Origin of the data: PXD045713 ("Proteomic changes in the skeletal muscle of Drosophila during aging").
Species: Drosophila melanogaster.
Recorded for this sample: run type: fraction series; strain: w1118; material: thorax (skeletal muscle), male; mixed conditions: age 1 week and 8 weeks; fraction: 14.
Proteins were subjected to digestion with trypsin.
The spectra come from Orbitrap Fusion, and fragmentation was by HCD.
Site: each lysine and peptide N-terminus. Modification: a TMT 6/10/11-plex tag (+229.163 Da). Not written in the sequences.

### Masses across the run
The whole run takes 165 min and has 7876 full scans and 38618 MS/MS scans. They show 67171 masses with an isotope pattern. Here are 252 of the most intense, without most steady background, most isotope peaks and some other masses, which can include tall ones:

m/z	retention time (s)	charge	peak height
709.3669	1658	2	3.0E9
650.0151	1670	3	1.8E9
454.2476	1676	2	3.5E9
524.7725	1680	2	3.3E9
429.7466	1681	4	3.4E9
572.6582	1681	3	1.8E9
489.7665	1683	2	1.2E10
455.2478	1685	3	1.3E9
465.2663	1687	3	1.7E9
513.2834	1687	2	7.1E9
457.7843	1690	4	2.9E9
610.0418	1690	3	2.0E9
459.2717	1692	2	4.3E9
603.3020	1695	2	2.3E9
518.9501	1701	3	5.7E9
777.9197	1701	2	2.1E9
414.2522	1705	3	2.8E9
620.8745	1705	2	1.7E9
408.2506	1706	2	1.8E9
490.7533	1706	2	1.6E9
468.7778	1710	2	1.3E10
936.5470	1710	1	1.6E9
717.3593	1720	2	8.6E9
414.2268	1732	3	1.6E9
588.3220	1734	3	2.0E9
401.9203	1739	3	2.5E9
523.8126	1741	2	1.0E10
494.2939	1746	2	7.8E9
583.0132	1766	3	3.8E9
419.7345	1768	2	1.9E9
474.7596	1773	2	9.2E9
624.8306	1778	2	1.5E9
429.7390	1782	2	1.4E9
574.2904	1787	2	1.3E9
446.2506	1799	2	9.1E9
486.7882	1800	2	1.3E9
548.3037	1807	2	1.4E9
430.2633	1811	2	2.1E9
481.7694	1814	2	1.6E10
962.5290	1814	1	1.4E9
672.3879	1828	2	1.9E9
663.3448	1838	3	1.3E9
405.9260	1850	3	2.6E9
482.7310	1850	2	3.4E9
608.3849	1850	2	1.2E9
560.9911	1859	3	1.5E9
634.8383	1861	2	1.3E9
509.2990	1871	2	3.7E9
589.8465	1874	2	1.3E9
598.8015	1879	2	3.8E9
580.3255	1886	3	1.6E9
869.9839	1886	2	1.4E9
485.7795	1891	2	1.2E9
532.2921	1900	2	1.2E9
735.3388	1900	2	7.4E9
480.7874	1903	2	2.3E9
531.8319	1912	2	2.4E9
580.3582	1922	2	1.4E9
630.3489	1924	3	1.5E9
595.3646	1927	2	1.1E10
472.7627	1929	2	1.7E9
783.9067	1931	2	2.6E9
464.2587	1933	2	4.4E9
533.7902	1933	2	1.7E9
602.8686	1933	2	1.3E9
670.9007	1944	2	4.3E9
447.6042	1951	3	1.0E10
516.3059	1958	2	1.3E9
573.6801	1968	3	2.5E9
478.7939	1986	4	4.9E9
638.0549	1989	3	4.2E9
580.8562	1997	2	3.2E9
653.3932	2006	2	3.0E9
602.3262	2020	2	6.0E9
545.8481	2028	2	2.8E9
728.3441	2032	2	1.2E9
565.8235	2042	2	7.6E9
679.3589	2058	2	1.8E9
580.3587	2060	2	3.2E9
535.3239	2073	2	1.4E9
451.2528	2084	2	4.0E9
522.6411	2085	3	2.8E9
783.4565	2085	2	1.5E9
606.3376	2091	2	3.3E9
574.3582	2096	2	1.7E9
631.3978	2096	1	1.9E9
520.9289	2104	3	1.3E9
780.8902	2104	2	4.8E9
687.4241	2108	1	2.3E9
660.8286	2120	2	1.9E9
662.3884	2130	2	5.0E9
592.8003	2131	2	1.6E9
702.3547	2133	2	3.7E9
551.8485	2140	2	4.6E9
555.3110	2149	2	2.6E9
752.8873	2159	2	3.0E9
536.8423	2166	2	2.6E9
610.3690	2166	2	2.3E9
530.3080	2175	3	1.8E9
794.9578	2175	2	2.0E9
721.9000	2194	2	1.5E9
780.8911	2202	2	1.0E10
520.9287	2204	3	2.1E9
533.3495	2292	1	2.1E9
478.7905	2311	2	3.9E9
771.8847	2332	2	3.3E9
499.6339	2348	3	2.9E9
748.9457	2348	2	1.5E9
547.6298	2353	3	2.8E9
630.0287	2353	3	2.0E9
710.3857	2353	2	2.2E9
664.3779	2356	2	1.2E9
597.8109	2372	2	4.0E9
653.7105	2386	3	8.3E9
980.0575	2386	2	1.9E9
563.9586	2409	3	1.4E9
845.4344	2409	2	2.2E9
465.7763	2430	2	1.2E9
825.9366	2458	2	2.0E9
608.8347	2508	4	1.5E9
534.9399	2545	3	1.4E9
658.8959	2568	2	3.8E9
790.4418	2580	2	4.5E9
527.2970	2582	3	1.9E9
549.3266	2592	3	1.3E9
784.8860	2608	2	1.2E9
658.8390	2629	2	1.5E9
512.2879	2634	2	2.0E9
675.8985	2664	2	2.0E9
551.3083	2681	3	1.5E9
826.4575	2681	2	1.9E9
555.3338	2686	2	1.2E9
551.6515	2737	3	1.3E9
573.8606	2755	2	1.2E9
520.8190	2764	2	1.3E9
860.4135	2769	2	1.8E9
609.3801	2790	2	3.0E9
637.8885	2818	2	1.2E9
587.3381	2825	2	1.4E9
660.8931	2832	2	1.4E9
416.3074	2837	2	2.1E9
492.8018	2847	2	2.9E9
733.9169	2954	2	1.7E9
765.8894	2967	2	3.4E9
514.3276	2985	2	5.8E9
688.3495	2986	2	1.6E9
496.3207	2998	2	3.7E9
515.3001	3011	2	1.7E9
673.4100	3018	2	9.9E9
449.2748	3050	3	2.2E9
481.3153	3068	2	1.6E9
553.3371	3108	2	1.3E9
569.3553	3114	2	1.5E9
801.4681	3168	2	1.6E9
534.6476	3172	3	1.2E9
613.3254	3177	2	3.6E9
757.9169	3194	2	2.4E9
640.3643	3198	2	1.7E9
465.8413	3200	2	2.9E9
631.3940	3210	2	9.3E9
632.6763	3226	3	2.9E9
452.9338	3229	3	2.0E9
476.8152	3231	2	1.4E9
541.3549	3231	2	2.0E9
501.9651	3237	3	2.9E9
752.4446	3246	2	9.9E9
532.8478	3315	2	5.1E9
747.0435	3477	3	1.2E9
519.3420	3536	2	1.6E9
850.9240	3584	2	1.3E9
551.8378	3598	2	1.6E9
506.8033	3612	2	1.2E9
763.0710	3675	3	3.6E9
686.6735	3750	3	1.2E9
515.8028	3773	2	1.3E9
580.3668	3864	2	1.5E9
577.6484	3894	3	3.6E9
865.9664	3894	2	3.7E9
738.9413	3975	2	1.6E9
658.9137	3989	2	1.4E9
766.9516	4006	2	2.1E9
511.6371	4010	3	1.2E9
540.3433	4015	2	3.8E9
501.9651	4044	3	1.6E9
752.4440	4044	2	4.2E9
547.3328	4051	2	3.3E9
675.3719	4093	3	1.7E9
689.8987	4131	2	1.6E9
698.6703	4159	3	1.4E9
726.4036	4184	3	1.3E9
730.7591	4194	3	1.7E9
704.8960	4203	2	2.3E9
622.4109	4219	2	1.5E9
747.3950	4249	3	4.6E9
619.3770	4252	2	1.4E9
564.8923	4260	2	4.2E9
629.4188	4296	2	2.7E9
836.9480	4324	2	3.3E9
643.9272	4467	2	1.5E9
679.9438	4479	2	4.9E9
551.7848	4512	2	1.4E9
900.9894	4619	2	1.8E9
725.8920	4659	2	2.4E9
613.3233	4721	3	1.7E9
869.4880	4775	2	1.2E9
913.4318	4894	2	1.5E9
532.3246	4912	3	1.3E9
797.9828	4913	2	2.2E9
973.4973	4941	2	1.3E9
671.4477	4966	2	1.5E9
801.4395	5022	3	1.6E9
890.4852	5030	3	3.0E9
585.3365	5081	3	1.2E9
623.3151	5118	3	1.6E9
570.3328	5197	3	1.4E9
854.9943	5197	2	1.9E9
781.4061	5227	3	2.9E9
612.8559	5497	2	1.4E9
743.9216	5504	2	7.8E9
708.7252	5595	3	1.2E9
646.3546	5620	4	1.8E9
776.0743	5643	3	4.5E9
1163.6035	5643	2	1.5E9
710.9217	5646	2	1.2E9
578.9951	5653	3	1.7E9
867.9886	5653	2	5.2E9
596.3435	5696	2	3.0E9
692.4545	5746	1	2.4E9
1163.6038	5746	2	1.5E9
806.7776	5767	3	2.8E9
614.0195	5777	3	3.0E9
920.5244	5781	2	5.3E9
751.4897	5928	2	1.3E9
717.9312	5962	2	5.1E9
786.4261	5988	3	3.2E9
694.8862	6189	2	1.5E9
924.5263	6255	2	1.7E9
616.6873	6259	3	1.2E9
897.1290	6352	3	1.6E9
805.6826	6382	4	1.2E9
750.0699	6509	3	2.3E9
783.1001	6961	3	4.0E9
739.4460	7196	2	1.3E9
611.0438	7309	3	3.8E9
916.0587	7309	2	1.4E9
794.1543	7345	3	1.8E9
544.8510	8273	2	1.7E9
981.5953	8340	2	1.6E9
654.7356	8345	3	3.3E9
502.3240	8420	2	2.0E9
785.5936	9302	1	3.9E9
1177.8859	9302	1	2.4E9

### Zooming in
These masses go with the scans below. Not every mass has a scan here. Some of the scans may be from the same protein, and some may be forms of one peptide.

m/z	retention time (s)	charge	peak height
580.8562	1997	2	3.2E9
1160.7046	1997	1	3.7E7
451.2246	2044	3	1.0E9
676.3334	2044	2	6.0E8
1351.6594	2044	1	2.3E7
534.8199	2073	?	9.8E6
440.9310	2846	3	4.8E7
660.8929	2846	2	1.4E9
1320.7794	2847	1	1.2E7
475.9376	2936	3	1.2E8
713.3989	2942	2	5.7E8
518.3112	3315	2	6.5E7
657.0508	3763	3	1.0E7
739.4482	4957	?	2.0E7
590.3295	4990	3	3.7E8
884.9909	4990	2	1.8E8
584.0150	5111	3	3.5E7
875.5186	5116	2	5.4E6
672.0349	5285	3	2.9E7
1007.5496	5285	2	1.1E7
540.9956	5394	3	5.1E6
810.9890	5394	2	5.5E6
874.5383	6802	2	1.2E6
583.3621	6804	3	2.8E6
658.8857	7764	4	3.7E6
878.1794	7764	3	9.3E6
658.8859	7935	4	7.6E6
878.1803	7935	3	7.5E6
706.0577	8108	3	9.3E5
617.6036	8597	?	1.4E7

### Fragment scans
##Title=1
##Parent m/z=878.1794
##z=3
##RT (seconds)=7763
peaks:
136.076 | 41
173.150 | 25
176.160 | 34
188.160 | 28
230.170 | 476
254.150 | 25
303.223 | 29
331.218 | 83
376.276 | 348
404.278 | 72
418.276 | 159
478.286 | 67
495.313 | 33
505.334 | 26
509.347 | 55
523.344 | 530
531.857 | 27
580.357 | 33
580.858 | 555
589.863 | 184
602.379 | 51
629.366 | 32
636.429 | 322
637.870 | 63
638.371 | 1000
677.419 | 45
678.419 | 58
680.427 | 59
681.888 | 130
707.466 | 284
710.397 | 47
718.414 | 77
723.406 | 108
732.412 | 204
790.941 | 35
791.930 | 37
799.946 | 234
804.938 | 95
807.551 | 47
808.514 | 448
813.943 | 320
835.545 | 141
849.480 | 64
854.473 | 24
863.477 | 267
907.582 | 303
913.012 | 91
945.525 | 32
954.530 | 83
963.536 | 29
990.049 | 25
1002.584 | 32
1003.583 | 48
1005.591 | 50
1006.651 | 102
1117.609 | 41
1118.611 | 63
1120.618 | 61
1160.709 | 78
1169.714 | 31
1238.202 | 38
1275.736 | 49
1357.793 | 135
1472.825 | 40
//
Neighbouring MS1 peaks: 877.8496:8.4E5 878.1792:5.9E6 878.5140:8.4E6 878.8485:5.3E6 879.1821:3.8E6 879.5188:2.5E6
Explained peaks: 376.276 [y1+]; 523.344 [y2+]; 636.429 [y3+]; 707.466 [y4+]; 808.514 [y5+]; 907.582 [y6+]; 1006.651 [y7+]; 1169.714 [y8+]; 1357.793 [y10+]; 1472.825 [y11+]; 331.218 [b1+]; 478.286 [b2+]; 835.545 [b3+]; 418.276 [b3++]; 1160.709 [b6+]; 580.858 [b6++]; 1275.736 [b7+]; 638.371 [b7++]; 681.888 [b8++]; 732.412 [b9++]; 813.943 [b10++]; 863.477 [b11++]; 913.012 [b12++]; 963.536 [b13++]; 505.334 [y2-H2O+]; 495.313 [y7-NH3++]; 629.366 [b7-H2O++]; 723.406 [b9-H2O++]; 804.938 [b10-H2O++]; 854.473 [b11-H2O++]; 954.530 [b13-H2O++]; 990.049 [b14-H2O++]; 1120.618 [b16-NH3++]; 303.223 [a1+]; 807.551 [a3+]; 136.076 [Imm-Y]; 230.170 [whole tag]
Likeliest peptide: TFKPLDDSTYVVTALFK [0.99]
Protein: Apolipophorins (apolpp, Q9V496)

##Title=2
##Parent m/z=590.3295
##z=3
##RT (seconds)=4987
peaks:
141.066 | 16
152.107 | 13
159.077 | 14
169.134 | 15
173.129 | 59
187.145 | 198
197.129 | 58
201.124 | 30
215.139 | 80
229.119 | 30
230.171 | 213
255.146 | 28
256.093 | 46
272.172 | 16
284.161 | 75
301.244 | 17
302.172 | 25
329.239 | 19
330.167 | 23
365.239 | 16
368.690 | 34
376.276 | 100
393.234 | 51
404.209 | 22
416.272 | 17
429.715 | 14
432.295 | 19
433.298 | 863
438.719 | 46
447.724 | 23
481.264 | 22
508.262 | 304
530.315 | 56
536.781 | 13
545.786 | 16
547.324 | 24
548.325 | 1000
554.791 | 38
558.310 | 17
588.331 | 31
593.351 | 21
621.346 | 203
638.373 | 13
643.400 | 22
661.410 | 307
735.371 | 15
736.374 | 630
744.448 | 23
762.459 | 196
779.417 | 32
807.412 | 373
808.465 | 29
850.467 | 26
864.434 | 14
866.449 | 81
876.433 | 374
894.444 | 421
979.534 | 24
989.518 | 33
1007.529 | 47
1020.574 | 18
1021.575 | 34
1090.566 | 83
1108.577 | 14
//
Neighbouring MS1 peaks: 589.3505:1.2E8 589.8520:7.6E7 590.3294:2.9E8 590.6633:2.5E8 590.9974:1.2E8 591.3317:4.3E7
Explained peaks: 376.276 [y1+]; 433.298 [y2+]; 548.325 [y3+]; 661.410 [y4+]; 762.459 [y5+]; 393.234 [b1+]; 508.262 [b2+]; 621.346 [b3+]; 736.374 [b4+]; 807.412 [b5+]; 894.444 [b6+]; 1007.529 [b7+]; 1108.577 [b8+]; 416.272 [y2-NH3+]; 530.315 [y3-H2O+]; 643.400 [y4-H2O+]; 744.448 [y5-H2O+]; 876.433 [b6-H2O+]; 989.518 [b7-H2O+]; 1090.566 [b8-H2O+]; 365.239 [a1+]; 593.351 [a3+]; 779.417 [a5+]; 866.449 [a6+]; 979.534 [a7+]; 141.066 [int. AS-H2O]; 159.077 [int. AS]; 173.129 [int. SL-CO]; 187.145 [int. LT-CO]; 197.129 [int. LT-H2O]; 201.124 [int. SL]; 215.139 [int. LT]; 229.119 [int. DI]; 284.161 [int. SLT-H2O]; 302.172 [int. SLT]; 330.167 [int. TLD]; 230.171 [whole tag]
Likeliest peptide: YDIDASLTLDGK [0.99]
Protein: Apolipophorins (apolpp, Q9V496)

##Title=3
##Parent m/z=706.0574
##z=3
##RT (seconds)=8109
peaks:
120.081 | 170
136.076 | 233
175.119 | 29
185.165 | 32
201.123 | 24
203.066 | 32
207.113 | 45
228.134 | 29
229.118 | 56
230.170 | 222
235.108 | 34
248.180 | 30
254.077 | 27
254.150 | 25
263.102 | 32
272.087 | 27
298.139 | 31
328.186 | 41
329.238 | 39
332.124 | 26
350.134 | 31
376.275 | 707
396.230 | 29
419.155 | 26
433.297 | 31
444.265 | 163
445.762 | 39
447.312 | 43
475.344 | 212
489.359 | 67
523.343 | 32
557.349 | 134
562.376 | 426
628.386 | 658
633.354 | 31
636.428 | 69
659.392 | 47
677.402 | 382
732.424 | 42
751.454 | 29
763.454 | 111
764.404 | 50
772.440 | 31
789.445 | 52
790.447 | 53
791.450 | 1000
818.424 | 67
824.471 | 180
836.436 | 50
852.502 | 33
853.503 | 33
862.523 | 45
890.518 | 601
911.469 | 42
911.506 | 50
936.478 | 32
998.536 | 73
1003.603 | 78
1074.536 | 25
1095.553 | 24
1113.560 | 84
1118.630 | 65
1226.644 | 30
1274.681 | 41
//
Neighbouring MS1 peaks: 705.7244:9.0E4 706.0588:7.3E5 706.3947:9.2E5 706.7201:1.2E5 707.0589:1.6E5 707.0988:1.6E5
Explained peaks: 376.275 [y1+]; 475.344 [y2+]; 562.376 [y3+]; 677.402 [y4+]; 824.471 [y5+]; 911.506 [y6+]; 998.536 [y7+]; 1113.560 [y8+]; 1226.644 [y9+]; 329.238 [b1+]; 444.265 [b2+]; 557.349 [b3+]; 628.386 [b4+]; 791.450 [b5+]; 890.518 [b6+]; 1003.603 [b7+]; 1118.630 [b8+]; 659.392 [y4-H2O+]; 1095.553 [y8-H2O+]; 1274.681 [b10-H2O+]; 763.454 [a5+]; 862.523 [a6+]; 201.123 [int. DI-CO]; 203.066 [int. DS]; 207.113 [int. AY-CO]; 229.118 [int. DI]; 235.108 [int. AY]; 263.102 [int. FD]; 328.186 [int. VID]; 332.124 [int. SFD-H2O]; 350.134 [int. SFD]; 120.081 [Imm-F]; 136.076 [Imm-Y]; 230.170 [whole tag]
Likeliest peptide: VDIAYVIDSSFDSVK [0.99]
Protein: Apolipophorins (apolpp, Q9V496)

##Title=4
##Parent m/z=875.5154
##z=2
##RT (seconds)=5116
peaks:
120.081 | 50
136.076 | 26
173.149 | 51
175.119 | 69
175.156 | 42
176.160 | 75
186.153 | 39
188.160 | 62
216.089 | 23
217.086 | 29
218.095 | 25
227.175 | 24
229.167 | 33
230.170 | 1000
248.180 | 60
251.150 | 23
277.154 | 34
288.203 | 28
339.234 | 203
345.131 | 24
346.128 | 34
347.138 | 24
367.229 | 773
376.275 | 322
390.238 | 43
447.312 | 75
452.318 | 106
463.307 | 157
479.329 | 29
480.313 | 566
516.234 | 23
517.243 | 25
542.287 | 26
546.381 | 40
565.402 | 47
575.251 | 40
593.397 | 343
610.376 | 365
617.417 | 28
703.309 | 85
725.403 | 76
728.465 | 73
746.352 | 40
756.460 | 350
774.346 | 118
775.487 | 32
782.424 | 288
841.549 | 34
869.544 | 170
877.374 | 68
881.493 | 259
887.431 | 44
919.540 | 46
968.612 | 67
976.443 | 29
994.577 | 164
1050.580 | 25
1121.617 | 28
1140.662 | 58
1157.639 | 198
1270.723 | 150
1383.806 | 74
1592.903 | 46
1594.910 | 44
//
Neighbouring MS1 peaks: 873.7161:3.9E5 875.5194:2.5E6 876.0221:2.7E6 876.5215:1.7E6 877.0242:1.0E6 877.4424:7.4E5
Explained peaks: 376.275 [y1+]; 463.307 [y2+]; 610.376 [y3+]; 725.403 [y4+]; 782.424 [y5+]; 881.493 [y6+]; 994.577 [y7+]; 1157.639 [y8+]; 1270.723 [y9+]; 1383.806 [y10+]; 367.229 [b1+]; 480.313 [b2+]; 593.397 [b3+]; 756.460 [b4+]; 869.544 [b5+]; 968.612 [b6+]; 1140.662 [b8+]; 339.234 [a1+]; 452.318 [a2+]; 565.402 [a3+]; 728.465 [a4+]; 841.549 [a5+]; 227.175 [int. II]; 277.154 [int. IY]; 390.238 [int. IIY]; 120.081 [Imm-F]; 136.076 [Imm-Y]; 230.170 [whole tag]
Likeliest peptide: HIIYIVGDFSK [0.99]
Protein: Apolipophorins (apolpp, Q9V496)

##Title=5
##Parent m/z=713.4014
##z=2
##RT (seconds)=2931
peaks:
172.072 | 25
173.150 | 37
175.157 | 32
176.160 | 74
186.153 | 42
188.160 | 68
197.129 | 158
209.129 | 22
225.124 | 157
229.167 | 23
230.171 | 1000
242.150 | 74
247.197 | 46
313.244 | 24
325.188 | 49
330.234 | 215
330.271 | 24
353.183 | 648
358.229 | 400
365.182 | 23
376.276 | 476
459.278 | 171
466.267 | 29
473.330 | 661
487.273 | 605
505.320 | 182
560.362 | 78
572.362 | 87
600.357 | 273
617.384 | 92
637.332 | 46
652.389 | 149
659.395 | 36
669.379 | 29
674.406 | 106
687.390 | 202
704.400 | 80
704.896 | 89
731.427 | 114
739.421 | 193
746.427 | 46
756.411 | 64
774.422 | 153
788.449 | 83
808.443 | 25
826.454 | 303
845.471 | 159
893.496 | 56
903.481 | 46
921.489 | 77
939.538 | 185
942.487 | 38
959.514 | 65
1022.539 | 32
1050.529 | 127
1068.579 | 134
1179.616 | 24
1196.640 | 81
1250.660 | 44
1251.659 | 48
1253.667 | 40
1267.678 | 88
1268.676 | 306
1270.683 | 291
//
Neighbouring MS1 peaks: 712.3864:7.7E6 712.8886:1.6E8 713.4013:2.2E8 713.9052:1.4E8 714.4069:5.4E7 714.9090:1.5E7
Explained peaks: 376.276 [y1+]; 505.320 [y2+]; 652.389 [y3+]; 739.421 [y4+]; 826.454 [y5+]; 939.538 [y6+]; 1068.579 [y7+]; 358.229 [b1+]; 487.273 [b2+]; 600.357 [b3+]; 687.390 [b4+]; 774.422 [b5+]; 921.489 [b6+]; 1050.529 [b7+]; 808.443 [y5-H2O+]; 669.379 [b4-H2O+]; 756.411 [b5-H2O+]; 903.481 [b6-H2O+]; 330.234 [a1+]; 459.278 [a2+]; 572.362 [a3+]; 659.395 [a4+]; 746.427 [a5+]; 893.496 [a6+]; 1022.539 [a7+]; 704.400 [precursor-H2O++]; 704.896 [precursor-NH3++]; 230.171 [whole tag]
Likeliest peptide: QELSSFEK [0.99]
Protein: Apolipophorins (apolpp, Q9V496)

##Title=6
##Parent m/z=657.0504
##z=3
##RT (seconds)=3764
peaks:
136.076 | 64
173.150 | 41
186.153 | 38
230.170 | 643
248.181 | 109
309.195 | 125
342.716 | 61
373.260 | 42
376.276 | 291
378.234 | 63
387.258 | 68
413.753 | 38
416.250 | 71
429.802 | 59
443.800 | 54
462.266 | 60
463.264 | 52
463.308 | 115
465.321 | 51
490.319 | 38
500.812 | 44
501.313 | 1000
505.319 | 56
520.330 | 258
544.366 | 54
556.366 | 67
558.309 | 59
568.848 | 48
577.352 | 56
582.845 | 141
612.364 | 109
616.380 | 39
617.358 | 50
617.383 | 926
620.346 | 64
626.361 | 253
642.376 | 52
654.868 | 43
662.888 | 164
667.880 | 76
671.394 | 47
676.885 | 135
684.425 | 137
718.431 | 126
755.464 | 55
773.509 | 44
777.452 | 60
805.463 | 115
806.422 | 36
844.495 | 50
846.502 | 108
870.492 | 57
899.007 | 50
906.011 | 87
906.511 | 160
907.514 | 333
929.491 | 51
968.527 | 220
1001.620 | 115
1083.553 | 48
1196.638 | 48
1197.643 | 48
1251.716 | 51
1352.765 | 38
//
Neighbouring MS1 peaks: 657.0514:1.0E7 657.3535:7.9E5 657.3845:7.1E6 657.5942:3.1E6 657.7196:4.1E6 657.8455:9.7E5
Explained peaks: 376.276 [y1+]; 463.308 [y2+]; 520.330 [y3+]; 617.383 [y4+]; 309.195 [y4++]; 718.431 [y5+]; 805.463 [y6+]; 968.527 [y7+]; 1083.553 [y8+]; 1196.638 [y9+]; 777.452 [y10++]; 416.250 [b1+]; 773.509 [b2+]; 387.258 [b2++]; 443.800 [b3++]; 1001.620 [b4+]; 501.313 [b4++]; 582.845 [b5++]; 1251.716 [b6+]; 626.361 [b6++]; 1352.765 [b7+]; 676.885 [b7++]; 617.358 [b6-H2O++]; 667.880 [b7-H2O++]; 136.076 [Imm-Y]; 230.170 [whole tag]; 1197.643 [y9+ iso1]
Likeliest peptide: WKLDYSTPGSK [0.99]
Protein: Apolipophorins (apolpp, Q9V496)

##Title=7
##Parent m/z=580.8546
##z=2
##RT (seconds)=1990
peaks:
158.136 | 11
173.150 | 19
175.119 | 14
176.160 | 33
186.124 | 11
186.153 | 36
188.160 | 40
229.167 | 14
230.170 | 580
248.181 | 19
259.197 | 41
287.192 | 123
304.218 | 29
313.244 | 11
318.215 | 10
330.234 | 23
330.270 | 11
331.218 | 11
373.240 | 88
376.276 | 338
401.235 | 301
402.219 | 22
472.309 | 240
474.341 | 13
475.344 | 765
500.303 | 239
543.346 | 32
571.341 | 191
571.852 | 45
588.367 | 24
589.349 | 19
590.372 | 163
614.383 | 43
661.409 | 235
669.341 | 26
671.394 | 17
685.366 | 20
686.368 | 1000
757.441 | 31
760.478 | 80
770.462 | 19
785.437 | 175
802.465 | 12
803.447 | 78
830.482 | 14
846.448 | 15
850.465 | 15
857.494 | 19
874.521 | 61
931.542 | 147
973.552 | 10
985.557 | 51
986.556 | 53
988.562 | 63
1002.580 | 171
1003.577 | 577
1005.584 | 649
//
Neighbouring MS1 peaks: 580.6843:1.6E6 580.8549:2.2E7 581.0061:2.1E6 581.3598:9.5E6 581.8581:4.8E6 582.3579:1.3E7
Explained peaks: 376.276 [y1+]; 475.344 [y2+]; 590.372 [y3+]; 661.409 [y4+]; 760.478 [y5+]; 874.521 [y6+]; 287.192 [b1+]; 401.235 [b2+]; 500.303 [b3+]; 571.341 [b4+]; 686.368 [b5+]; 785.437 [b6+]; 857.494 [y6-NH3+]; 669.341 [b5-NH3+]; 259.197 [a1+]; 373.240 [a2+]; 472.309 [a3+]; 543.346 [a4+]; 757.441 [a6+]; 571.852 [precursor-H2O++]; 230.170 [whole tag]
Likeliest peptide: GNVADVK [0.99]
Protein: Apolipophorins (apolpp, Q9V496)

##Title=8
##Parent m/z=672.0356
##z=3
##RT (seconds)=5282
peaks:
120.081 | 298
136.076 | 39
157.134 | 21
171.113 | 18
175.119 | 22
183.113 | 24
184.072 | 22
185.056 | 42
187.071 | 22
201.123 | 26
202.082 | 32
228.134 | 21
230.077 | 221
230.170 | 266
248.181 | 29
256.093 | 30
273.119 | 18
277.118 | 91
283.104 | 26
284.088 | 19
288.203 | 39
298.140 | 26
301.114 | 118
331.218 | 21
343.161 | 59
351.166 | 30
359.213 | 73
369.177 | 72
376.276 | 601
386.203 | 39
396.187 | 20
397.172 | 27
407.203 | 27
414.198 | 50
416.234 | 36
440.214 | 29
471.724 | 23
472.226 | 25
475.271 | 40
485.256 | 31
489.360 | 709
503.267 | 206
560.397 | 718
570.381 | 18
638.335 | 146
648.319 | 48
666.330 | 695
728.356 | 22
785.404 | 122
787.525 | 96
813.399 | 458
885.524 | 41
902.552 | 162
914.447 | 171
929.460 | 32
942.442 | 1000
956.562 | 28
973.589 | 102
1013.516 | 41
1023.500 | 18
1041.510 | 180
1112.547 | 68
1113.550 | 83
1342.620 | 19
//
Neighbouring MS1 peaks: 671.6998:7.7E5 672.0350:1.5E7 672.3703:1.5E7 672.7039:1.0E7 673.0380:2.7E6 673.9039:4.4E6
Explained peaks: 376.276 [y1+]; 489.360 [y2+]; 560.397 [y3+]; 787.525 [y5+]; 902.552 [y6+]; 973.589 [y7+]; 359.213 [b1+]; 416.234 [b2+]; 503.267 [b3+]; 666.330 [b4+]; 813.399 [b5+]; 942.442 [b6+]; 1041.510 [b7+]; 1112.547 [b8+]; 885.524 [y6-NH3+]; 956.562 [y7-NH3+]; 485.256 [b3-H2O+]; 648.319 [b4-H2O+]; 1023.500 [b7-H2O+]; 331.218 [a1+]; 475.271 [a3+]; 638.335 [a4+]; 785.404 [a5+]; 914.447 [a6+]; 1013.516 [a7+]; 171.113 [int. VA]; 187.071 [int. AD]; 202.082 [int. DN-CO]; 228.134 [int. NL]; 230.077 [int. DN]; 277.118 [int. FE]; 301.114 [int. ADN]; 343.161 [int. DNL]; 414.198 [int. ADNL]; 120.081 [Imm-F]; 136.076 [Imm-Y]; 230.170 [whole tag]; 1113.550 [b8+ iso1]
Likeliest peptide: EGSYFEVADNLALK [0.99]
Protein: Apolipophorins (apolpp, Q9V496)

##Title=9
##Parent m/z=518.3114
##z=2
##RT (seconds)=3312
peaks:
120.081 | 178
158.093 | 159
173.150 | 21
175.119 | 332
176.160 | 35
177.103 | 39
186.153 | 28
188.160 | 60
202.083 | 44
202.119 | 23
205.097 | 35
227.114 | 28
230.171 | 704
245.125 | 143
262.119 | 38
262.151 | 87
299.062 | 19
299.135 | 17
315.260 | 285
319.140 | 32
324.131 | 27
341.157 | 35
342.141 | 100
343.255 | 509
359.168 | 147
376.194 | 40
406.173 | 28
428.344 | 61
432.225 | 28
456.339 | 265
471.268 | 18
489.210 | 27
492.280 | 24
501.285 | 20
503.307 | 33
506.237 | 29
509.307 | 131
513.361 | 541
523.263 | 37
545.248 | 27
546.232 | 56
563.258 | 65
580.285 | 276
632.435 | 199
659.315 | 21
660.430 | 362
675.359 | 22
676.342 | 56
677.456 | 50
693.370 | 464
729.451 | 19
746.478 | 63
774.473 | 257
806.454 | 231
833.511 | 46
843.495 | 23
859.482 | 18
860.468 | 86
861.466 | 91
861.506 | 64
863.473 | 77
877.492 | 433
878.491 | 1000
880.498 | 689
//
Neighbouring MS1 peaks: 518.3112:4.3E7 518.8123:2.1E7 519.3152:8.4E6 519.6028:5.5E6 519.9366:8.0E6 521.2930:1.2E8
Explained peaks: 175.119 [y1+]; 262.151 [y2+]; 376.194 [y3+]; 523.263 [y4+]; 580.285 [y5+]; 693.370 [y6+]; 343.255 [b1+]; 456.339 [b2+]; 513.361 [b3+]; 660.430 [b4+]; 774.473 [b5+]; 861.506 [b6+]; 158.093 [y1-NH3+]; 245.125 [y2-NH3+]; 359.168 [y3-NH3+]; 506.237 [y4-NH3+]; 563.258 [y5-NH3+]; 675.359 [y6-H2O+]; 676.342 [y6-NH3+]; 843.495 [b6-H2O+]; 315.260 [a1+]; 428.344 [a2+]; 632.435 [a4+]; 746.478 [a5+]; 833.511 [a6+]; 509.307 [precursor-H2O++]; 177.103 [int. GF-CO]; 202.083 [int. NS]; 205.097 [int. GF]; 262.119 [int. FN]; 319.140 [int. GFN]; 406.173 [int. GFNS]; 432.225 [int. IGFN]; 120.081 [Imm-F]; 230.171 [whole tag]
Likeliest peptide: LIGFNSR [0.99]
Protein: Apolipophorins (apolpp, Q9V496)

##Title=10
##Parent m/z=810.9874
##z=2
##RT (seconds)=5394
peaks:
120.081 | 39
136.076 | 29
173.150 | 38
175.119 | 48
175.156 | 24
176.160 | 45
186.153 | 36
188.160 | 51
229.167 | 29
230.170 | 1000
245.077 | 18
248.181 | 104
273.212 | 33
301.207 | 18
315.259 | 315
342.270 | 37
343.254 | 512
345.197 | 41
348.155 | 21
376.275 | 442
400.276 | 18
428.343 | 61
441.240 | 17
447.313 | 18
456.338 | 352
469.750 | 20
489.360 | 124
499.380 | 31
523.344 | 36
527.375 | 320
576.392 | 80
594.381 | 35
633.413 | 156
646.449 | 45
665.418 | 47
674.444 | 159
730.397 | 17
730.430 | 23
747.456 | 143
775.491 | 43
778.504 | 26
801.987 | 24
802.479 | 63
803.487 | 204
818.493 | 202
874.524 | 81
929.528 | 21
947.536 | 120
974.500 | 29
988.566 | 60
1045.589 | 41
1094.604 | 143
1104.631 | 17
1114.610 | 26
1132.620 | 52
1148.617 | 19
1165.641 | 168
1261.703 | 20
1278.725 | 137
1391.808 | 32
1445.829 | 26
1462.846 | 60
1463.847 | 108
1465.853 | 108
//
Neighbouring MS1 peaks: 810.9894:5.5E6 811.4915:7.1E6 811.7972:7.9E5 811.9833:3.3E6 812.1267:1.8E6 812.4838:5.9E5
Explained peaks: 376.275 [y1+]; 489.360 [y2+]; 576.392 [y3+]; 633.413 [y4+]; 747.456 [y5+]; 818.493 [y6+]; 947.536 [y7+]; 1094.604 [y8+]; 1165.641 [y9+]; 1278.725 [y10+]; 343.254 [b1+]; 456.338 [b2+]; 527.375 [b3+]; 674.444 [b4+]; 803.487 [b5+]; 874.524 [b6+]; 988.566 [b7+]; 1045.589 [b8+]; 1132.620 [b9+]; 730.430 [y5-NH3+]; 929.528 [y7-H2O+]; 1148.617 [y9-NH3+]; 1261.703 [y10-NH3+]; 1114.610 [b9-H2O+]; 315.259 [a1+]; 428.343 [a2+]; 499.380 [a3+]; 646.449 [a4+]; 775.491 [a5+]; 1104.631 [a9+]; 801.987 [precursor-H2O++]; 802.479 [precursor-NH3++]; 348.155 [int. AFE]; 120.081 [Imm-F]; 230.170 [whole tag]
Likeliest peptide: IIAFEANGSLK [0.99]
Protein: Apolipophorins (apolpp, Q9V496)

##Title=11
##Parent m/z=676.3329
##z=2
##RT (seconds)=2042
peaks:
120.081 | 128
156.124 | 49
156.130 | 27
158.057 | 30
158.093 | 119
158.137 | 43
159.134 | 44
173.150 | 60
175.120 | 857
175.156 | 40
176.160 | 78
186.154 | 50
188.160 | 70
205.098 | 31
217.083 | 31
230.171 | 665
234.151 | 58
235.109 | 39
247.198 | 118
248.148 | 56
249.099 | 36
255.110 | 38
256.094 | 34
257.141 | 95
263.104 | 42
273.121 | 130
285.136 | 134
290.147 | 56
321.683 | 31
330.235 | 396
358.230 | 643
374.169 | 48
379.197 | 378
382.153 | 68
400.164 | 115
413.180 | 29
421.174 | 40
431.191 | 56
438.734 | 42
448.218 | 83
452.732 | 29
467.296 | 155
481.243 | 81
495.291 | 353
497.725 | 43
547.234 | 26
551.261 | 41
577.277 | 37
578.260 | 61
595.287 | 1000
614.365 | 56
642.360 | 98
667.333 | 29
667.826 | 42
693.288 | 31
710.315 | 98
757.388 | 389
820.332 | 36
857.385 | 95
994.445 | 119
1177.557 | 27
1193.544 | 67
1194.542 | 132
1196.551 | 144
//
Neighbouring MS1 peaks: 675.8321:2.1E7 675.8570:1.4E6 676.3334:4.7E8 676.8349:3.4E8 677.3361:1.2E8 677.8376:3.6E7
Explained peaks: 175.120 [y1+]; 290.147 [y2+]; 448.218 [y4+]; 595.287 [y5+]; 710.315 [y6+]; 857.385 [y7+]; 994.445 [y8+]; 497.725 [y8++]; 358.230 [b1+]; 495.291 [b2+]; 642.360 [b3+]; 757.388 [b4+]; 379.197 [b4++]; 452.732 [b5++]; 481.243 [b6++]; 1177.557 [b8+]; 158.093 [y1-NH3+]; 273.121 [y2-NH3+]; 374.169 [y3-NH3+]; 431.191 [y4-NH3+]; 577.277 [y5-H2O+]; 578.260 [y5-NH3+]; 693.288 [y6-NH3+]; 330.235 [a1+]; 467.296 [a2+]; 614.365 [a3+]; 667.333 [precursor-H2O++]; 667.826 [precursor-NH3++]; 205.098 [int. FG]; 217.083 [int. TD]; 235.109 [int. FD-CO]; 257.141 [int. HF-CO]; 263.104 [int. FD]; 285.136 [int. HF]; 400.164 [int. HFD]; 421.174 [int. DFGT]; 547.234 [int. HFDF]; 120.081 [Imm-F]; 230.171 [whole tag]
Likeliest peptide: QHFDFGTDR [0.99]
Protein: Apolipophorins (apolpp, Q9V496)

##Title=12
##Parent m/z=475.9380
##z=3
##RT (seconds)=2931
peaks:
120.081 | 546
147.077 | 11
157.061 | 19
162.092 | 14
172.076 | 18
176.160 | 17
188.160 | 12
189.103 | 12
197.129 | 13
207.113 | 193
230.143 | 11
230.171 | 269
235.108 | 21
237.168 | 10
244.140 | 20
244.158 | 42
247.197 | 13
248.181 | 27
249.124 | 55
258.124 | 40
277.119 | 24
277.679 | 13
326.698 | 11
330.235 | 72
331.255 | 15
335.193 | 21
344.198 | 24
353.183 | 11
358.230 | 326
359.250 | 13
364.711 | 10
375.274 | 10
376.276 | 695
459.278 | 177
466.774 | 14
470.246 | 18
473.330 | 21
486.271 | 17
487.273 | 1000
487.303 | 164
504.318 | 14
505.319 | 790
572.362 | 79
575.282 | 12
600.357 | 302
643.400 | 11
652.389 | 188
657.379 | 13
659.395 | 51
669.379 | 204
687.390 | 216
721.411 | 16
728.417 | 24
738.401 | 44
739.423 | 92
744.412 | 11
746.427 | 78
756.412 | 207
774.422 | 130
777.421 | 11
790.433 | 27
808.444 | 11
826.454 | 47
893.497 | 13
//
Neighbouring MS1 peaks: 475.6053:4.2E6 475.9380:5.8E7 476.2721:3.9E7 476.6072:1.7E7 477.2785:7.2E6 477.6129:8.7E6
The same neutral mass as scan 5, in a different charge state and at about the same time. Shared peaks include scan 5's b3+, b4+, b5+, y1+, y2+, y3+, y4+ and y5+.
Explained peaks: 376.276 [y1+]; 505.319 [y2+]; 652.389 [y3+]; 326.698 [y3++]; 739.423 [y4+]; 826.454 [y5+]; 358.230 [b1+]; 487.273 [b2+]; 600.357 [b3+]; 687.390 [b4+]; 774.422 [b5+]; 359.250 [y1-NH3+]; 244.158 [y2-H2O++]; 721.411 [y4-H2O+]; 808.444 [y5-H2O+]; 470.246 [b2-NH3+]; 669.379 [b4-H2O+]; 756.412 [b5-H2O+]; 330.235 [a1+]; 459.278 [a2+]; 572.362 [a3+]; 659.395 [a4+]; 746.427 [a5+]; 207.113 [int. SF-CO]; 235.108 [int. SF]; 249.124 [int. FE-CO]; 277.119 [int. FE]; 120.081 [Imm-F]; 230.171 [whole tag]
Likeliest peptide: QELSSFEK [0.99]
Protein: Apolipophorins (apolpp, Q9V496)

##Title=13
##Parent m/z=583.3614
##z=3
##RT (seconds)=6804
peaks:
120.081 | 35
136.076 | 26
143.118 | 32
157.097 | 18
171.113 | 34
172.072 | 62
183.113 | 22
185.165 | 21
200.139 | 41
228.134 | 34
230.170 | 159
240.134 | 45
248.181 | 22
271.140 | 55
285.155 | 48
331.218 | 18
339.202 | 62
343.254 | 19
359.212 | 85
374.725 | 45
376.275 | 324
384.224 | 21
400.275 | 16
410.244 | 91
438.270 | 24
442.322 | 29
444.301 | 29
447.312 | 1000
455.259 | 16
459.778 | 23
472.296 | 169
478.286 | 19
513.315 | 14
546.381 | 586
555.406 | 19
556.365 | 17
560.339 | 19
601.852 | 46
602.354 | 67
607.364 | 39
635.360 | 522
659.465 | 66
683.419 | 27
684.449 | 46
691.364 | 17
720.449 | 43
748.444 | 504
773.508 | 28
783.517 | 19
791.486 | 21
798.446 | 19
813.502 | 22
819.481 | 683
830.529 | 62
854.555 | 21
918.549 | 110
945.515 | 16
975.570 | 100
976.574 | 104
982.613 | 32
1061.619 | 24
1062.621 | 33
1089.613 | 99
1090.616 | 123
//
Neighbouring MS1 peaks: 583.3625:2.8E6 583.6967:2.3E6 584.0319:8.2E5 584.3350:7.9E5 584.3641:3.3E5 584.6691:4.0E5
Explained peaks: 376.275 [y1+]; 447.312 [y2+]; 546.381 [y3+]; 659.465 [y4+]; 773.508 [y5+]; 830.529 [y6+]; 359.212 [b1+]; 472.296 [b2+]; 635.360 [b3+]; 748.444 [b4+]; 819.481 [b5+]; 918.549 [b6+]; 975.570 [b7+]; 1089.613 [b8+]; 813.502 [y6-NH3+]; 331.218 [a1+]; 444.301 [a2+]; 607.364 [a3+]; 720.449 [a4+]; 791.486 [a5+]; 1061.619 [a8+]; 143.118 [int. AV-CO]; 157.097 [int. VG]; 171.113 [int. AV]; 172.072 [int. GN]; 200.139 [int. NL-CO]; 228.134 [int. NL]; 271.140 [int. VGN]; 285.155 [int. GNL]; 384.224 [int. VGNL]; 136.076 [Imm-Y]; 230.170 [whole tag]; 976.574 [b7+ iso1]; 1090.616 [b8+ iso1]
Likeliest peptide: ELYIAVGNLVAK [0.99]
Protein: Apolipophorins (apolpp, Q9V496)

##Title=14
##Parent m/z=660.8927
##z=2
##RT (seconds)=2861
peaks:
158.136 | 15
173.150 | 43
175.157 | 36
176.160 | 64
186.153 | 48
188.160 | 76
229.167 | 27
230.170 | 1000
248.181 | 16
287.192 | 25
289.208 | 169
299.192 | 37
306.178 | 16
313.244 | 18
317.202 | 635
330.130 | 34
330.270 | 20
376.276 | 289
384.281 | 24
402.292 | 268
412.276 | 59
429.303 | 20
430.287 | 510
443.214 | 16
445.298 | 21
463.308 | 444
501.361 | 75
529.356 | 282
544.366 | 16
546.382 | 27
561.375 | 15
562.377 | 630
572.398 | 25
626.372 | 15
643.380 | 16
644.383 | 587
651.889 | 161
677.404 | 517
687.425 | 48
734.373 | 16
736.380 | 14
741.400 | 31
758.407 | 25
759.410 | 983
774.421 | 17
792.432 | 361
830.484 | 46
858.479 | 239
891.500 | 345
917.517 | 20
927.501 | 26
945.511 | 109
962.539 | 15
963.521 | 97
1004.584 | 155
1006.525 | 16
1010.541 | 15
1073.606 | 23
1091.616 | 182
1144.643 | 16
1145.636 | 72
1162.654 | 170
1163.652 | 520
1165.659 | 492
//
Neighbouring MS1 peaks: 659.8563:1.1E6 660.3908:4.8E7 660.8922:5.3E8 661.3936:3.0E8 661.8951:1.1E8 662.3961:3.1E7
Explained peaks: 376.276 [y1+]; 463.308 [y2+]; 562.377 [y3+]; 677.404 [y4+]; 792.432 [y5+]; 891.500 [y6+]; 1004.584 [y7+]; 317.202 [b1+]; 430.287 [b2+]; 529.356 [b3+]; 644.383 [b4+]; 759.410 [b5+]; 858.479 [b6+]; 945.511 [b7+]; 445.298 [y2-H2O+]; 544.366 [y3-H2O+]; 774.421 [y5-H2O+]; 412.276 [b2-H2O+]; 626.372 [b4-H2O+]; 741.400 [b5-H2O+]; 927.501 [b7-H2O+]; 289.208 [a1+]; 402.292 [a2+]; 501.361 [a3+]; 830.484 [a6+]; 917.517 [a7+]; 651.889 [precursor-H2O++]; 330.130 [int. VDD]; 443.214 [int. IVDD]; 230.170 [whole tag]
Likeliest peptide: SIVDDVSK [0.99]
Protein: Apolipophorins (apolpp, Q9V496)

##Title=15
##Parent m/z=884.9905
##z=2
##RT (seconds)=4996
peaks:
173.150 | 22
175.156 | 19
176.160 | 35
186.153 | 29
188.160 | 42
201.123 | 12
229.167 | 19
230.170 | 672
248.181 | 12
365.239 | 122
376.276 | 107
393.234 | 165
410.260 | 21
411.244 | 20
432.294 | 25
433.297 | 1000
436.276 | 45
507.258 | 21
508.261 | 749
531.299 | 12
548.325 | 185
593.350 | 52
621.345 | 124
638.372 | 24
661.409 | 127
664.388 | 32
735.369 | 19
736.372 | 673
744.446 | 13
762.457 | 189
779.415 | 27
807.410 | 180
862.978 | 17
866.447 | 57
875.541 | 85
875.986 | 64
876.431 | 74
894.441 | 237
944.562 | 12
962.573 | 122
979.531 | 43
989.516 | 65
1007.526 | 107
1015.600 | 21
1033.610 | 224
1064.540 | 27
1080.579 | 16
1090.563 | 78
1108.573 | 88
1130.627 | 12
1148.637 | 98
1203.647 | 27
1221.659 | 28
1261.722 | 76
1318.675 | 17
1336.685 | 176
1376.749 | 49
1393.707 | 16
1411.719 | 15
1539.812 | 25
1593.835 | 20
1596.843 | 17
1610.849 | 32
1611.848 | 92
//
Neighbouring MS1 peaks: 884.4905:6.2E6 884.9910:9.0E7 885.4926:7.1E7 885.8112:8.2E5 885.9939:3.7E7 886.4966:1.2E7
Same neutral mass as scan 2, in a different charge state and at about the same time. The peaks in common include that scan's b6+, b7+, b8+, y1+, y2+, y3+, y4+ and y5+.
Explained peaks: 376.276 [y1+]; 433.297 [y2+]; 548.325 [y3+]; 661.409 [y4+]; 762.457 [y5+]; 875.541 [y6+]; 962.573 [y7+]; 1033.610 [y8+]; 1148.637 [y9+]; 1261.722 [y10+]; 1376.749 [y11+]; 393.234 [b1+]; 508.261 [b2+]; 621.345 [b3+]; 736.372 [b4+]; 807.410 [b5+]; 894.441 [b6+]; 1007.526 [b7+]; 1108.573 [b8+]; 1221.659 [b9+]; 1336.685 [b10+]; 1393.707 [b11+]; 531.299 [y3-NH3+]; 744.446 [y5-H2O+]; 944.562 [y7-H2O+]; 1015.600 [y8-H2O+]; 1130.627 [y9-H2O+]; 876.431 [b6-H2O+]; 989.516 [b7-H2O+]; 1090.563 [b8-H2O+]; 1203.647 [b9-H2O+]; 1318.675 [b10-H2O+]; 365.239 [a1+]; 593.350 [a3+]; 779.415 [a5+]; 866.447 [a6+]; 979.531 [a7+]; 1080.579 [a8+]; 875.986 [precursor-H2O++]; 201.123 [int. SL]; 230.170 [whole tag]
Likeliest peptide: YDIDASLTLDGK [0.99]
Protein: Apolipophorins (apolpp, Q9V496)

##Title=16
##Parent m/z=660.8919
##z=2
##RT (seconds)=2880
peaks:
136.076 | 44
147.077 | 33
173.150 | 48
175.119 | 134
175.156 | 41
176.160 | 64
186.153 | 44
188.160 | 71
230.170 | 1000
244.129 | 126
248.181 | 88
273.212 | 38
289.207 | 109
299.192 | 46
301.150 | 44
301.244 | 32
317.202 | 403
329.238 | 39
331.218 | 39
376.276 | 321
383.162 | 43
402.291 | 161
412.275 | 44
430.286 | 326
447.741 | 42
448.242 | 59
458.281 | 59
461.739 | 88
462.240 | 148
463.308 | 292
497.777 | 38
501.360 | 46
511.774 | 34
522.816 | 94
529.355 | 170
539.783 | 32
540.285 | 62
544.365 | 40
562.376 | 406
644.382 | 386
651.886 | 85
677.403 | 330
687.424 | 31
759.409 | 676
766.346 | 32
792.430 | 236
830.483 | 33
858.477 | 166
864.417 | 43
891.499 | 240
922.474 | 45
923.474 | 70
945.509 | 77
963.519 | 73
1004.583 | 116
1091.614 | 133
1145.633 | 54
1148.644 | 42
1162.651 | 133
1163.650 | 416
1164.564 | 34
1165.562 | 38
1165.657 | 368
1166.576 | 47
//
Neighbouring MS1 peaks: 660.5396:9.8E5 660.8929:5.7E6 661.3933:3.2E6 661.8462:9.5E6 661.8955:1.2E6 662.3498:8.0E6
The same precursor as scan 14 and at about the same time. The peaks in common include scan 14's b7+, y1+, y2+, y3+, y4+, y5+, y6+ and y7+.
Explained peaks: 376.276 [y1+]; 463.308 [y2+]; 562.376 [y3+]; 677.403 [y4+]; 792.430 [y5+]; 891.499 [y6+]; 1004.583 [y7+]; 317.202 [b1+]; 430.286 [b2+]; 529.355 [b3+]; 644.382 [b4+]; 759.409 [b5+]; 858.477 [b6+]; 945.509 [b7+]; 544.365 [y3-H2O+]; 412.275 [b2-H2O+]; 289.207 [a1+]; 402.291 [a2+]; 501.360 [a3+]; 830.483 [a6+]; 651.886 [precursor-H2O++]; 230.170 [whole tag]
Likeliest peptide: SIVDDVSK [0.99]
Protein: Apolipophorins (apolpp, Q9V496)

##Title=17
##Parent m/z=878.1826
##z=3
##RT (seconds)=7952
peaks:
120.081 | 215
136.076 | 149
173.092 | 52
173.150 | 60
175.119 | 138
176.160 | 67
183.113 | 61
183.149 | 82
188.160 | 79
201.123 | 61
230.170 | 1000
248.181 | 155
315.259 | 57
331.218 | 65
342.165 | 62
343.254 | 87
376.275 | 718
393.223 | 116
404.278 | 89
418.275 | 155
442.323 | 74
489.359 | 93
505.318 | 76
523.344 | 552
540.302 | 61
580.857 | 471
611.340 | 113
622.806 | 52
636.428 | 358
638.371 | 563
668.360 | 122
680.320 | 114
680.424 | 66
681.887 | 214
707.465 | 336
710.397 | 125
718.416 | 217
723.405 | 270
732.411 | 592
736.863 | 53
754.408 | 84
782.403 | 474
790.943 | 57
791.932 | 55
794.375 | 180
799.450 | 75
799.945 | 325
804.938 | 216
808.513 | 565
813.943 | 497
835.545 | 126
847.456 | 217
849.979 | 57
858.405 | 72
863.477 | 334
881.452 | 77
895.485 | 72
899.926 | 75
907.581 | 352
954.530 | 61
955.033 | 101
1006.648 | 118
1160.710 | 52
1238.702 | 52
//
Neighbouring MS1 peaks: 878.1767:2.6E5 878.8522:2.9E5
Same precursor as scan 1, but 3 min later. Recurring here: that scan's b11++, y1+, y2+, y3+, y4+, y5+, y6+ and y7+.
Explained peaks: 376.275 [y1+]; 523.344 [y2+]; 636.428 [y3+]; 707.465 [y4+]; 808.513 [y5+]; 907.581 [y6+]; 1006.648 [y7+]; 331.218 [b1+]; 835.545 [b3+]; 418.275 [b3++]; 1160.710 [b6+]; 580.857 [b6++]; 638.371 [b7++]; 681.887 [b8++]; 732.411 [b9++]; 813.943 [b10++]; 863.477 [b11++]; 723.405 [b9-H2O++]; 804.938 [b10-H2O++]; 954.530 [b13-H2O++]; 173.092 [int. TA]; 183.113 [int. VT-H2O]; 201.123 [int. VT]; 120.081 [Imm-F]; 136.076 [Imm-Y]; 230.170 [whole tag]; 955.033 [b13-H2O++ iso1]
Likeliest peptide: TFKPLDDSTYVVTALFK [0.99]
Protein: Apolipophorins (apolpp, Q9V496)

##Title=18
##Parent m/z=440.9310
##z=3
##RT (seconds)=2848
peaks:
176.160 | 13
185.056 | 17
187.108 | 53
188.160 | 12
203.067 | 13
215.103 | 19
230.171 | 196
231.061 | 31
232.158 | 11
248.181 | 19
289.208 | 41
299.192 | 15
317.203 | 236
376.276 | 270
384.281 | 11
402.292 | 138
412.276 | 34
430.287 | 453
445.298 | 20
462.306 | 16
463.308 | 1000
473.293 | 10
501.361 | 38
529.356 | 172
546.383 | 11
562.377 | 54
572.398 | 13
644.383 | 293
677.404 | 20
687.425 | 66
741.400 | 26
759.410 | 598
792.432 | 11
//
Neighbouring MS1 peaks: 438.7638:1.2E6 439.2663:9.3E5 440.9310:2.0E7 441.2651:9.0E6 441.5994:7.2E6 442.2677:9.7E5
The same neutral mass as scan 14, in a different charge state and at about the same time. The peaks in common include scan 14's b3+, b4+, b5+, y1+, y2+, y3+, y4+ and y5+.
Explained peaks: 376.276 [y1+]; 463.308 [y2+]; 232.158 [y2++]; 562.377 [y3+]; 677.404 [y4+]; 792.432 [y5+]; 317.203 [b1+]; 430.287 [b2+]; 529.356 [b3+]; 644.383 [b4+]; 759.410 [b5+]; 445.298 [y2-H2O+]; 412.276 [b2-H2O+]; 741.400 [b5-H2O+]; 289.208 [a1+]; 402.292 [a2+]; 501.361 [a3+]; 187.108 [int. VS]; 203.067 [int. DD-CO]; 215.103 [int. VD]; 231.061 [int. DD]; 230.171 [whole tag]
Likeliest peptide: SIVDDVSK [0.99]
Protein: Apolipophorins (apolpp, Q9V496)

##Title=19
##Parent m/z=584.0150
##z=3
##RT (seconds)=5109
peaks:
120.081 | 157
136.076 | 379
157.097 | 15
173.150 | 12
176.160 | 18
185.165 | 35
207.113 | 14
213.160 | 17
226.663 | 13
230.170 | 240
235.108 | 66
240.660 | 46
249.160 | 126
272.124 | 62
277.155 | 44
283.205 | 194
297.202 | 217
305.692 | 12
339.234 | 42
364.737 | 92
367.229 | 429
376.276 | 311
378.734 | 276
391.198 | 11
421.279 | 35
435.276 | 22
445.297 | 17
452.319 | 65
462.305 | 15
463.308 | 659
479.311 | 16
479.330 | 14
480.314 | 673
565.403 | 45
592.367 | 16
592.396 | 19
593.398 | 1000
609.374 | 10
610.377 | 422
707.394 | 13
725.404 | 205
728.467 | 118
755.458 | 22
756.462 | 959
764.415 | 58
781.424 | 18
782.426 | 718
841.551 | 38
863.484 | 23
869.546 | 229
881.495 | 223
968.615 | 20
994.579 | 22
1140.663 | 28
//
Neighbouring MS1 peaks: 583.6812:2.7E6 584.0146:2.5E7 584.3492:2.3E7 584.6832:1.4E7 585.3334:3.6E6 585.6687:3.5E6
Same neutral mass as scan 4, in a different charge state and at about the same time. Recurring here: scan 4's b8+, y1+, y2+, y3+, y4+, y5+, y6+ and y7+.
Explained peaks: 376.276 [y1+]; 463.308 [y2+]; 610.377 [y3+]; 305.692 [y3++]; 725.404 [y4+]; 782.426 [y5+]; 881.495 [y6+]; 994.579 [y7+]; 367.229 [b1+]; 480.314 [b2+]; 240.660 [b2++]; 593.398 [b3+]; 297.202 [b3++]; 756.462 [b4+]; 378.734 [b4++]; 869.546 [b5+]; 435.276 [b5++]; 968.615 [b6+]; 1140.663 [b8+]; 445.297 [y2-H2O+]; 592.367 [y3-H2O+]; 707.394 [y4-H2O+]; 764.415 [y5-H2O+]; 863.484 [y6-H2O+]; 462.305 [b2-H2O+]; 339.234 [a1+]; 452.319 [a2+]; 565.403 [a3+]; 728.467 [a4+]; 841.551 [a5+]; 157.097 [int. VG]; 185.165 [int. IV-CO]; 207.113 [int. FS-CO]; 213.160 [int. IV]; 235.108 [int. FS]; 249.160 [int. IY-CO]; 272.124 [int. VGD]; 277.155 [int. IY]; 120.081 [Imm-F]; 136.076 [Imm-Y]; 230.170 [whole tag]
Likeliest peptide: HIIYIVGDFSK [0.99]
Protein: Apolipophorins (apolpp, Q9V496)

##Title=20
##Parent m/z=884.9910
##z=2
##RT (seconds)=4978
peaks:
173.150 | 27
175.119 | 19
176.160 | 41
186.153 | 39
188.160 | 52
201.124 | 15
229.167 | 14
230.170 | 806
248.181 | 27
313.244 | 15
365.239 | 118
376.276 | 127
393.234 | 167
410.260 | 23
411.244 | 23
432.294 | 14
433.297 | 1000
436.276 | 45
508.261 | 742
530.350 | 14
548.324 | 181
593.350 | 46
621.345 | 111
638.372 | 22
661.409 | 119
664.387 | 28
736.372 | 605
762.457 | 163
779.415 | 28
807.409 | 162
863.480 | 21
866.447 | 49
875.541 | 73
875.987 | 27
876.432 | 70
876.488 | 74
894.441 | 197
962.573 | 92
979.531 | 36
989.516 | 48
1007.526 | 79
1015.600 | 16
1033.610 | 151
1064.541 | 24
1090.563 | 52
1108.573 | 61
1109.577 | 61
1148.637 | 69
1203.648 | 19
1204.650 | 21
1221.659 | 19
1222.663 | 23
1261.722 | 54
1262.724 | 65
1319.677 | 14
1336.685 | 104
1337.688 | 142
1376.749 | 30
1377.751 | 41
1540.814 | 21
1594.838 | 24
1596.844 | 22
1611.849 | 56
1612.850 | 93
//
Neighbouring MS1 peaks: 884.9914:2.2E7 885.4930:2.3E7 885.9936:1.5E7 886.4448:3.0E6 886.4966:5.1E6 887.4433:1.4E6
Same neutral mass as scan 2, at another charge and at about the same time. The peaks in common include that scan's b6+, b7+, b8+, y1+, y2+, y3+, y4+ and y5+.
Explained peaks: 376.276 [y1+]; 433.297 [y2+]; 548.324 [y3+]; 661.409 [y4+]; 762.457 [y5+]; 875.541 [y6+]; 962.573 [y7+]; 1033.610 [y8+]; 1148.637 [y9+]; 1261.722 [y10+]; 1376.749 [y11+]; 393.234 [b1+]; 508.261 [b2+]; 621.345 [b3+]; 736.372 [b4+]; 807.409 [b5+]; 894.441 [b6+]; 1007.526 [b7+]; 1108.573 [b8+]; 1221.659 [b9+]; 1336.685 [b10+]; 1015.600 [y8-H2O+]; 876.432 [b6-H2O+]; 989.516 [b7-H2O+]; 1090.563 [b8-H2O+]; 1203.648 [b9-H2O+]; 365.239 [a1+]; 593.350 [a3+]; 779.415 [a5+]; 866.447 [a6+]; 979.531 [a7+]; 875.987 [precursor-H2O++]; 201.124 [int. SL]; 230.170 [whole tag]; 1109.577 [b8+ iso1]; 1204.650 [b9-H2O+ iso1]; 1222.663 [b9+ iso1]; 1262.724 [y10+ iso1]; 1337.688 [b10+ iso1]; 1377.751 [y11+ iso1]
Likeliest peptide: YDIDASLTLDGK [0.99]
Protein: Apolipophorins (apolpp, Q9V496)

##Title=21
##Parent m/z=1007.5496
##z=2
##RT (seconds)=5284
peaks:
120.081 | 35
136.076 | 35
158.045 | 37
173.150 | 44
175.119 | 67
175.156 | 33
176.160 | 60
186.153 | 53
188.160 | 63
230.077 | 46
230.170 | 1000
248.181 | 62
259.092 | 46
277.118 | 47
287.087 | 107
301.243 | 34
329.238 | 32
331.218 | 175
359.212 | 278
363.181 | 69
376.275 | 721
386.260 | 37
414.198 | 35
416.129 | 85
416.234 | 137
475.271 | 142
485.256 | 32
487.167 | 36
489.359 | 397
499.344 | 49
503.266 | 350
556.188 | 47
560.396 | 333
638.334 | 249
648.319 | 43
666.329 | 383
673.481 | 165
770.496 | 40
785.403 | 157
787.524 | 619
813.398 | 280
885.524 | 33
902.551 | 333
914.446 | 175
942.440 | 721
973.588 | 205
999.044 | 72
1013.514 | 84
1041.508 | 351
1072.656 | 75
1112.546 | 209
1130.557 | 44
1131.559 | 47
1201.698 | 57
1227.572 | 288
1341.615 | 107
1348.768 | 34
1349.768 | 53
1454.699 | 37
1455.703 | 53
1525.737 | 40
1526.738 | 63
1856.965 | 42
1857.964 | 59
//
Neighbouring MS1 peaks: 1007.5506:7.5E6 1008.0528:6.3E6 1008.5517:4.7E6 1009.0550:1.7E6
Same neutral mass as scan 8, at another charge and at about the same time. Shared peaks include scan 8's b7+, b8+, y1+, y2+, y3+, y5+, y6+ and y7+.
Explained peaks: 376.275 [y1+]; 489.359 [y2+]; 560.396 [y3+]; 673.481 [y4+]; 787.524 [y5+]; 902.551 [y6+]; 973.588 [y7+]; 1072.656 [y8+]; 1201.698 [y9+]; 1348.768 [y10+]; 359.212 [b1+]; 416.234 [b2+]; 503.266 [b3+]; 666.329 [b4+]; 813.398 [b5+]; 942.440 [b6+]; 1041.508 [b7+]; 1112.546 [b8+]; 1227.572 [b9+]; 1341.615 [b10+]; 1454.699 [b11+]; 1525.737 [b12+]; 770.496 [y5-NH3+]; 885.524 [y6-NH3+]; 485.256 [b3-H2O+]; 648.319 [b4-H2O+]; 331.218 [a1+]; 475.271 [a3+]; 638.334 [a4+]; 785.403 [a5+]; 914.446 [a6+]; 1013.514 [a7+]; 999.044 [precursor-NH3++]; 230.077 [int. DN]; 277.118 [int. FE]; 414.198 [int. ADNL]; 120.081 [Imm-F]; 136.076 [Imm-Y]; 230.170 [whole tag]; 1349.768 [y10+ iso1]; 1455.703 [b11+ iso1]; 1526.738 [b12+ iso1]
Likeliest peptide: EGSYFEVADNLALK [0.99]
Protein: Apolipophorins (apolpp, Q9V496)

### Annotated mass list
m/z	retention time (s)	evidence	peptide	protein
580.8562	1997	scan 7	GNVADVK	apolpp
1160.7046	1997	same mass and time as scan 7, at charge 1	GNVADVK	apolpp
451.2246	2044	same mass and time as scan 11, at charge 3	QHFDFGTDR	apolpp
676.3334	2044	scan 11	QHFDFGTDR	apolpp
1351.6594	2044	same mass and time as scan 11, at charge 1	QHFDFGTDR	apolpp
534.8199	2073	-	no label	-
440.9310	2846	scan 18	SIVDDVSK	apolpp
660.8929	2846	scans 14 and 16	SIVDDVSK	apolpp
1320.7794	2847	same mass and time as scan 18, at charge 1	SIVDDVSK	apolpp
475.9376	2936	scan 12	QELSSFEK	apolpp
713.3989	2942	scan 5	QELSSFEK	apolpp
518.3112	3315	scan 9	LIGFNSR	apolpp
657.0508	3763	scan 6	WKLDYSTPGSK	apolpp
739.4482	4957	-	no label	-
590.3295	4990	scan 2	YDIDASLTLDGK	apolpp
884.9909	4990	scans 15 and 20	YDIDASLTLDGK	apolpp
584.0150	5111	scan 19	HIIYIVGDFSK	apolpp
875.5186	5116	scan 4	HIIYIVGDFSK	apolpp
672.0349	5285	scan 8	EGSYFEVADNLALK	apolpp
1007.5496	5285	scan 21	EGSYFEVADNLALK	apolpp
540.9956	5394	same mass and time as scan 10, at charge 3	IIAFEANGSLK	apolpp
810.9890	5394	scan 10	IIAFEANGSLK	apolpp
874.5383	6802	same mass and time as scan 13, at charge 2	ELYIAVGNLVAK	apolpp
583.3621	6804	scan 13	ELYIAVGNLVAK	apolpp
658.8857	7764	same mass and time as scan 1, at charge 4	TFKPLDDSTYVVTALFK	apolpp
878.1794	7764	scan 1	TFKPLDDSTYVVTALFK	apolpp
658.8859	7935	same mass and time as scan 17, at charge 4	TFKPLDDSTYVVTALFK	apolpp
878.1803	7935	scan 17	TFKPLDDSTYVVTALFK	apolpp
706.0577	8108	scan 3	VDIAYVIDSSFDSVK	apolpp
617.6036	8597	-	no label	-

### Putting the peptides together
- Scans 1, 2, 3, 4, 5, 6, 7, 8, 9, 10, 11, 12, 13, 14, 15, 16, 17, 18, 19, 20 and 21: 13 peptides of Apolipophorins (apolpp, Q9V496). These scans cover residues 417-428, 707-714, 772-779, 1010-1020, 1469-1480, 1508-1518, 1814-1828, 1836-1852, 2005-2013, 2323-2333, 2843-2856, 3125-3131 and 3243-3249 of its 3351 residues.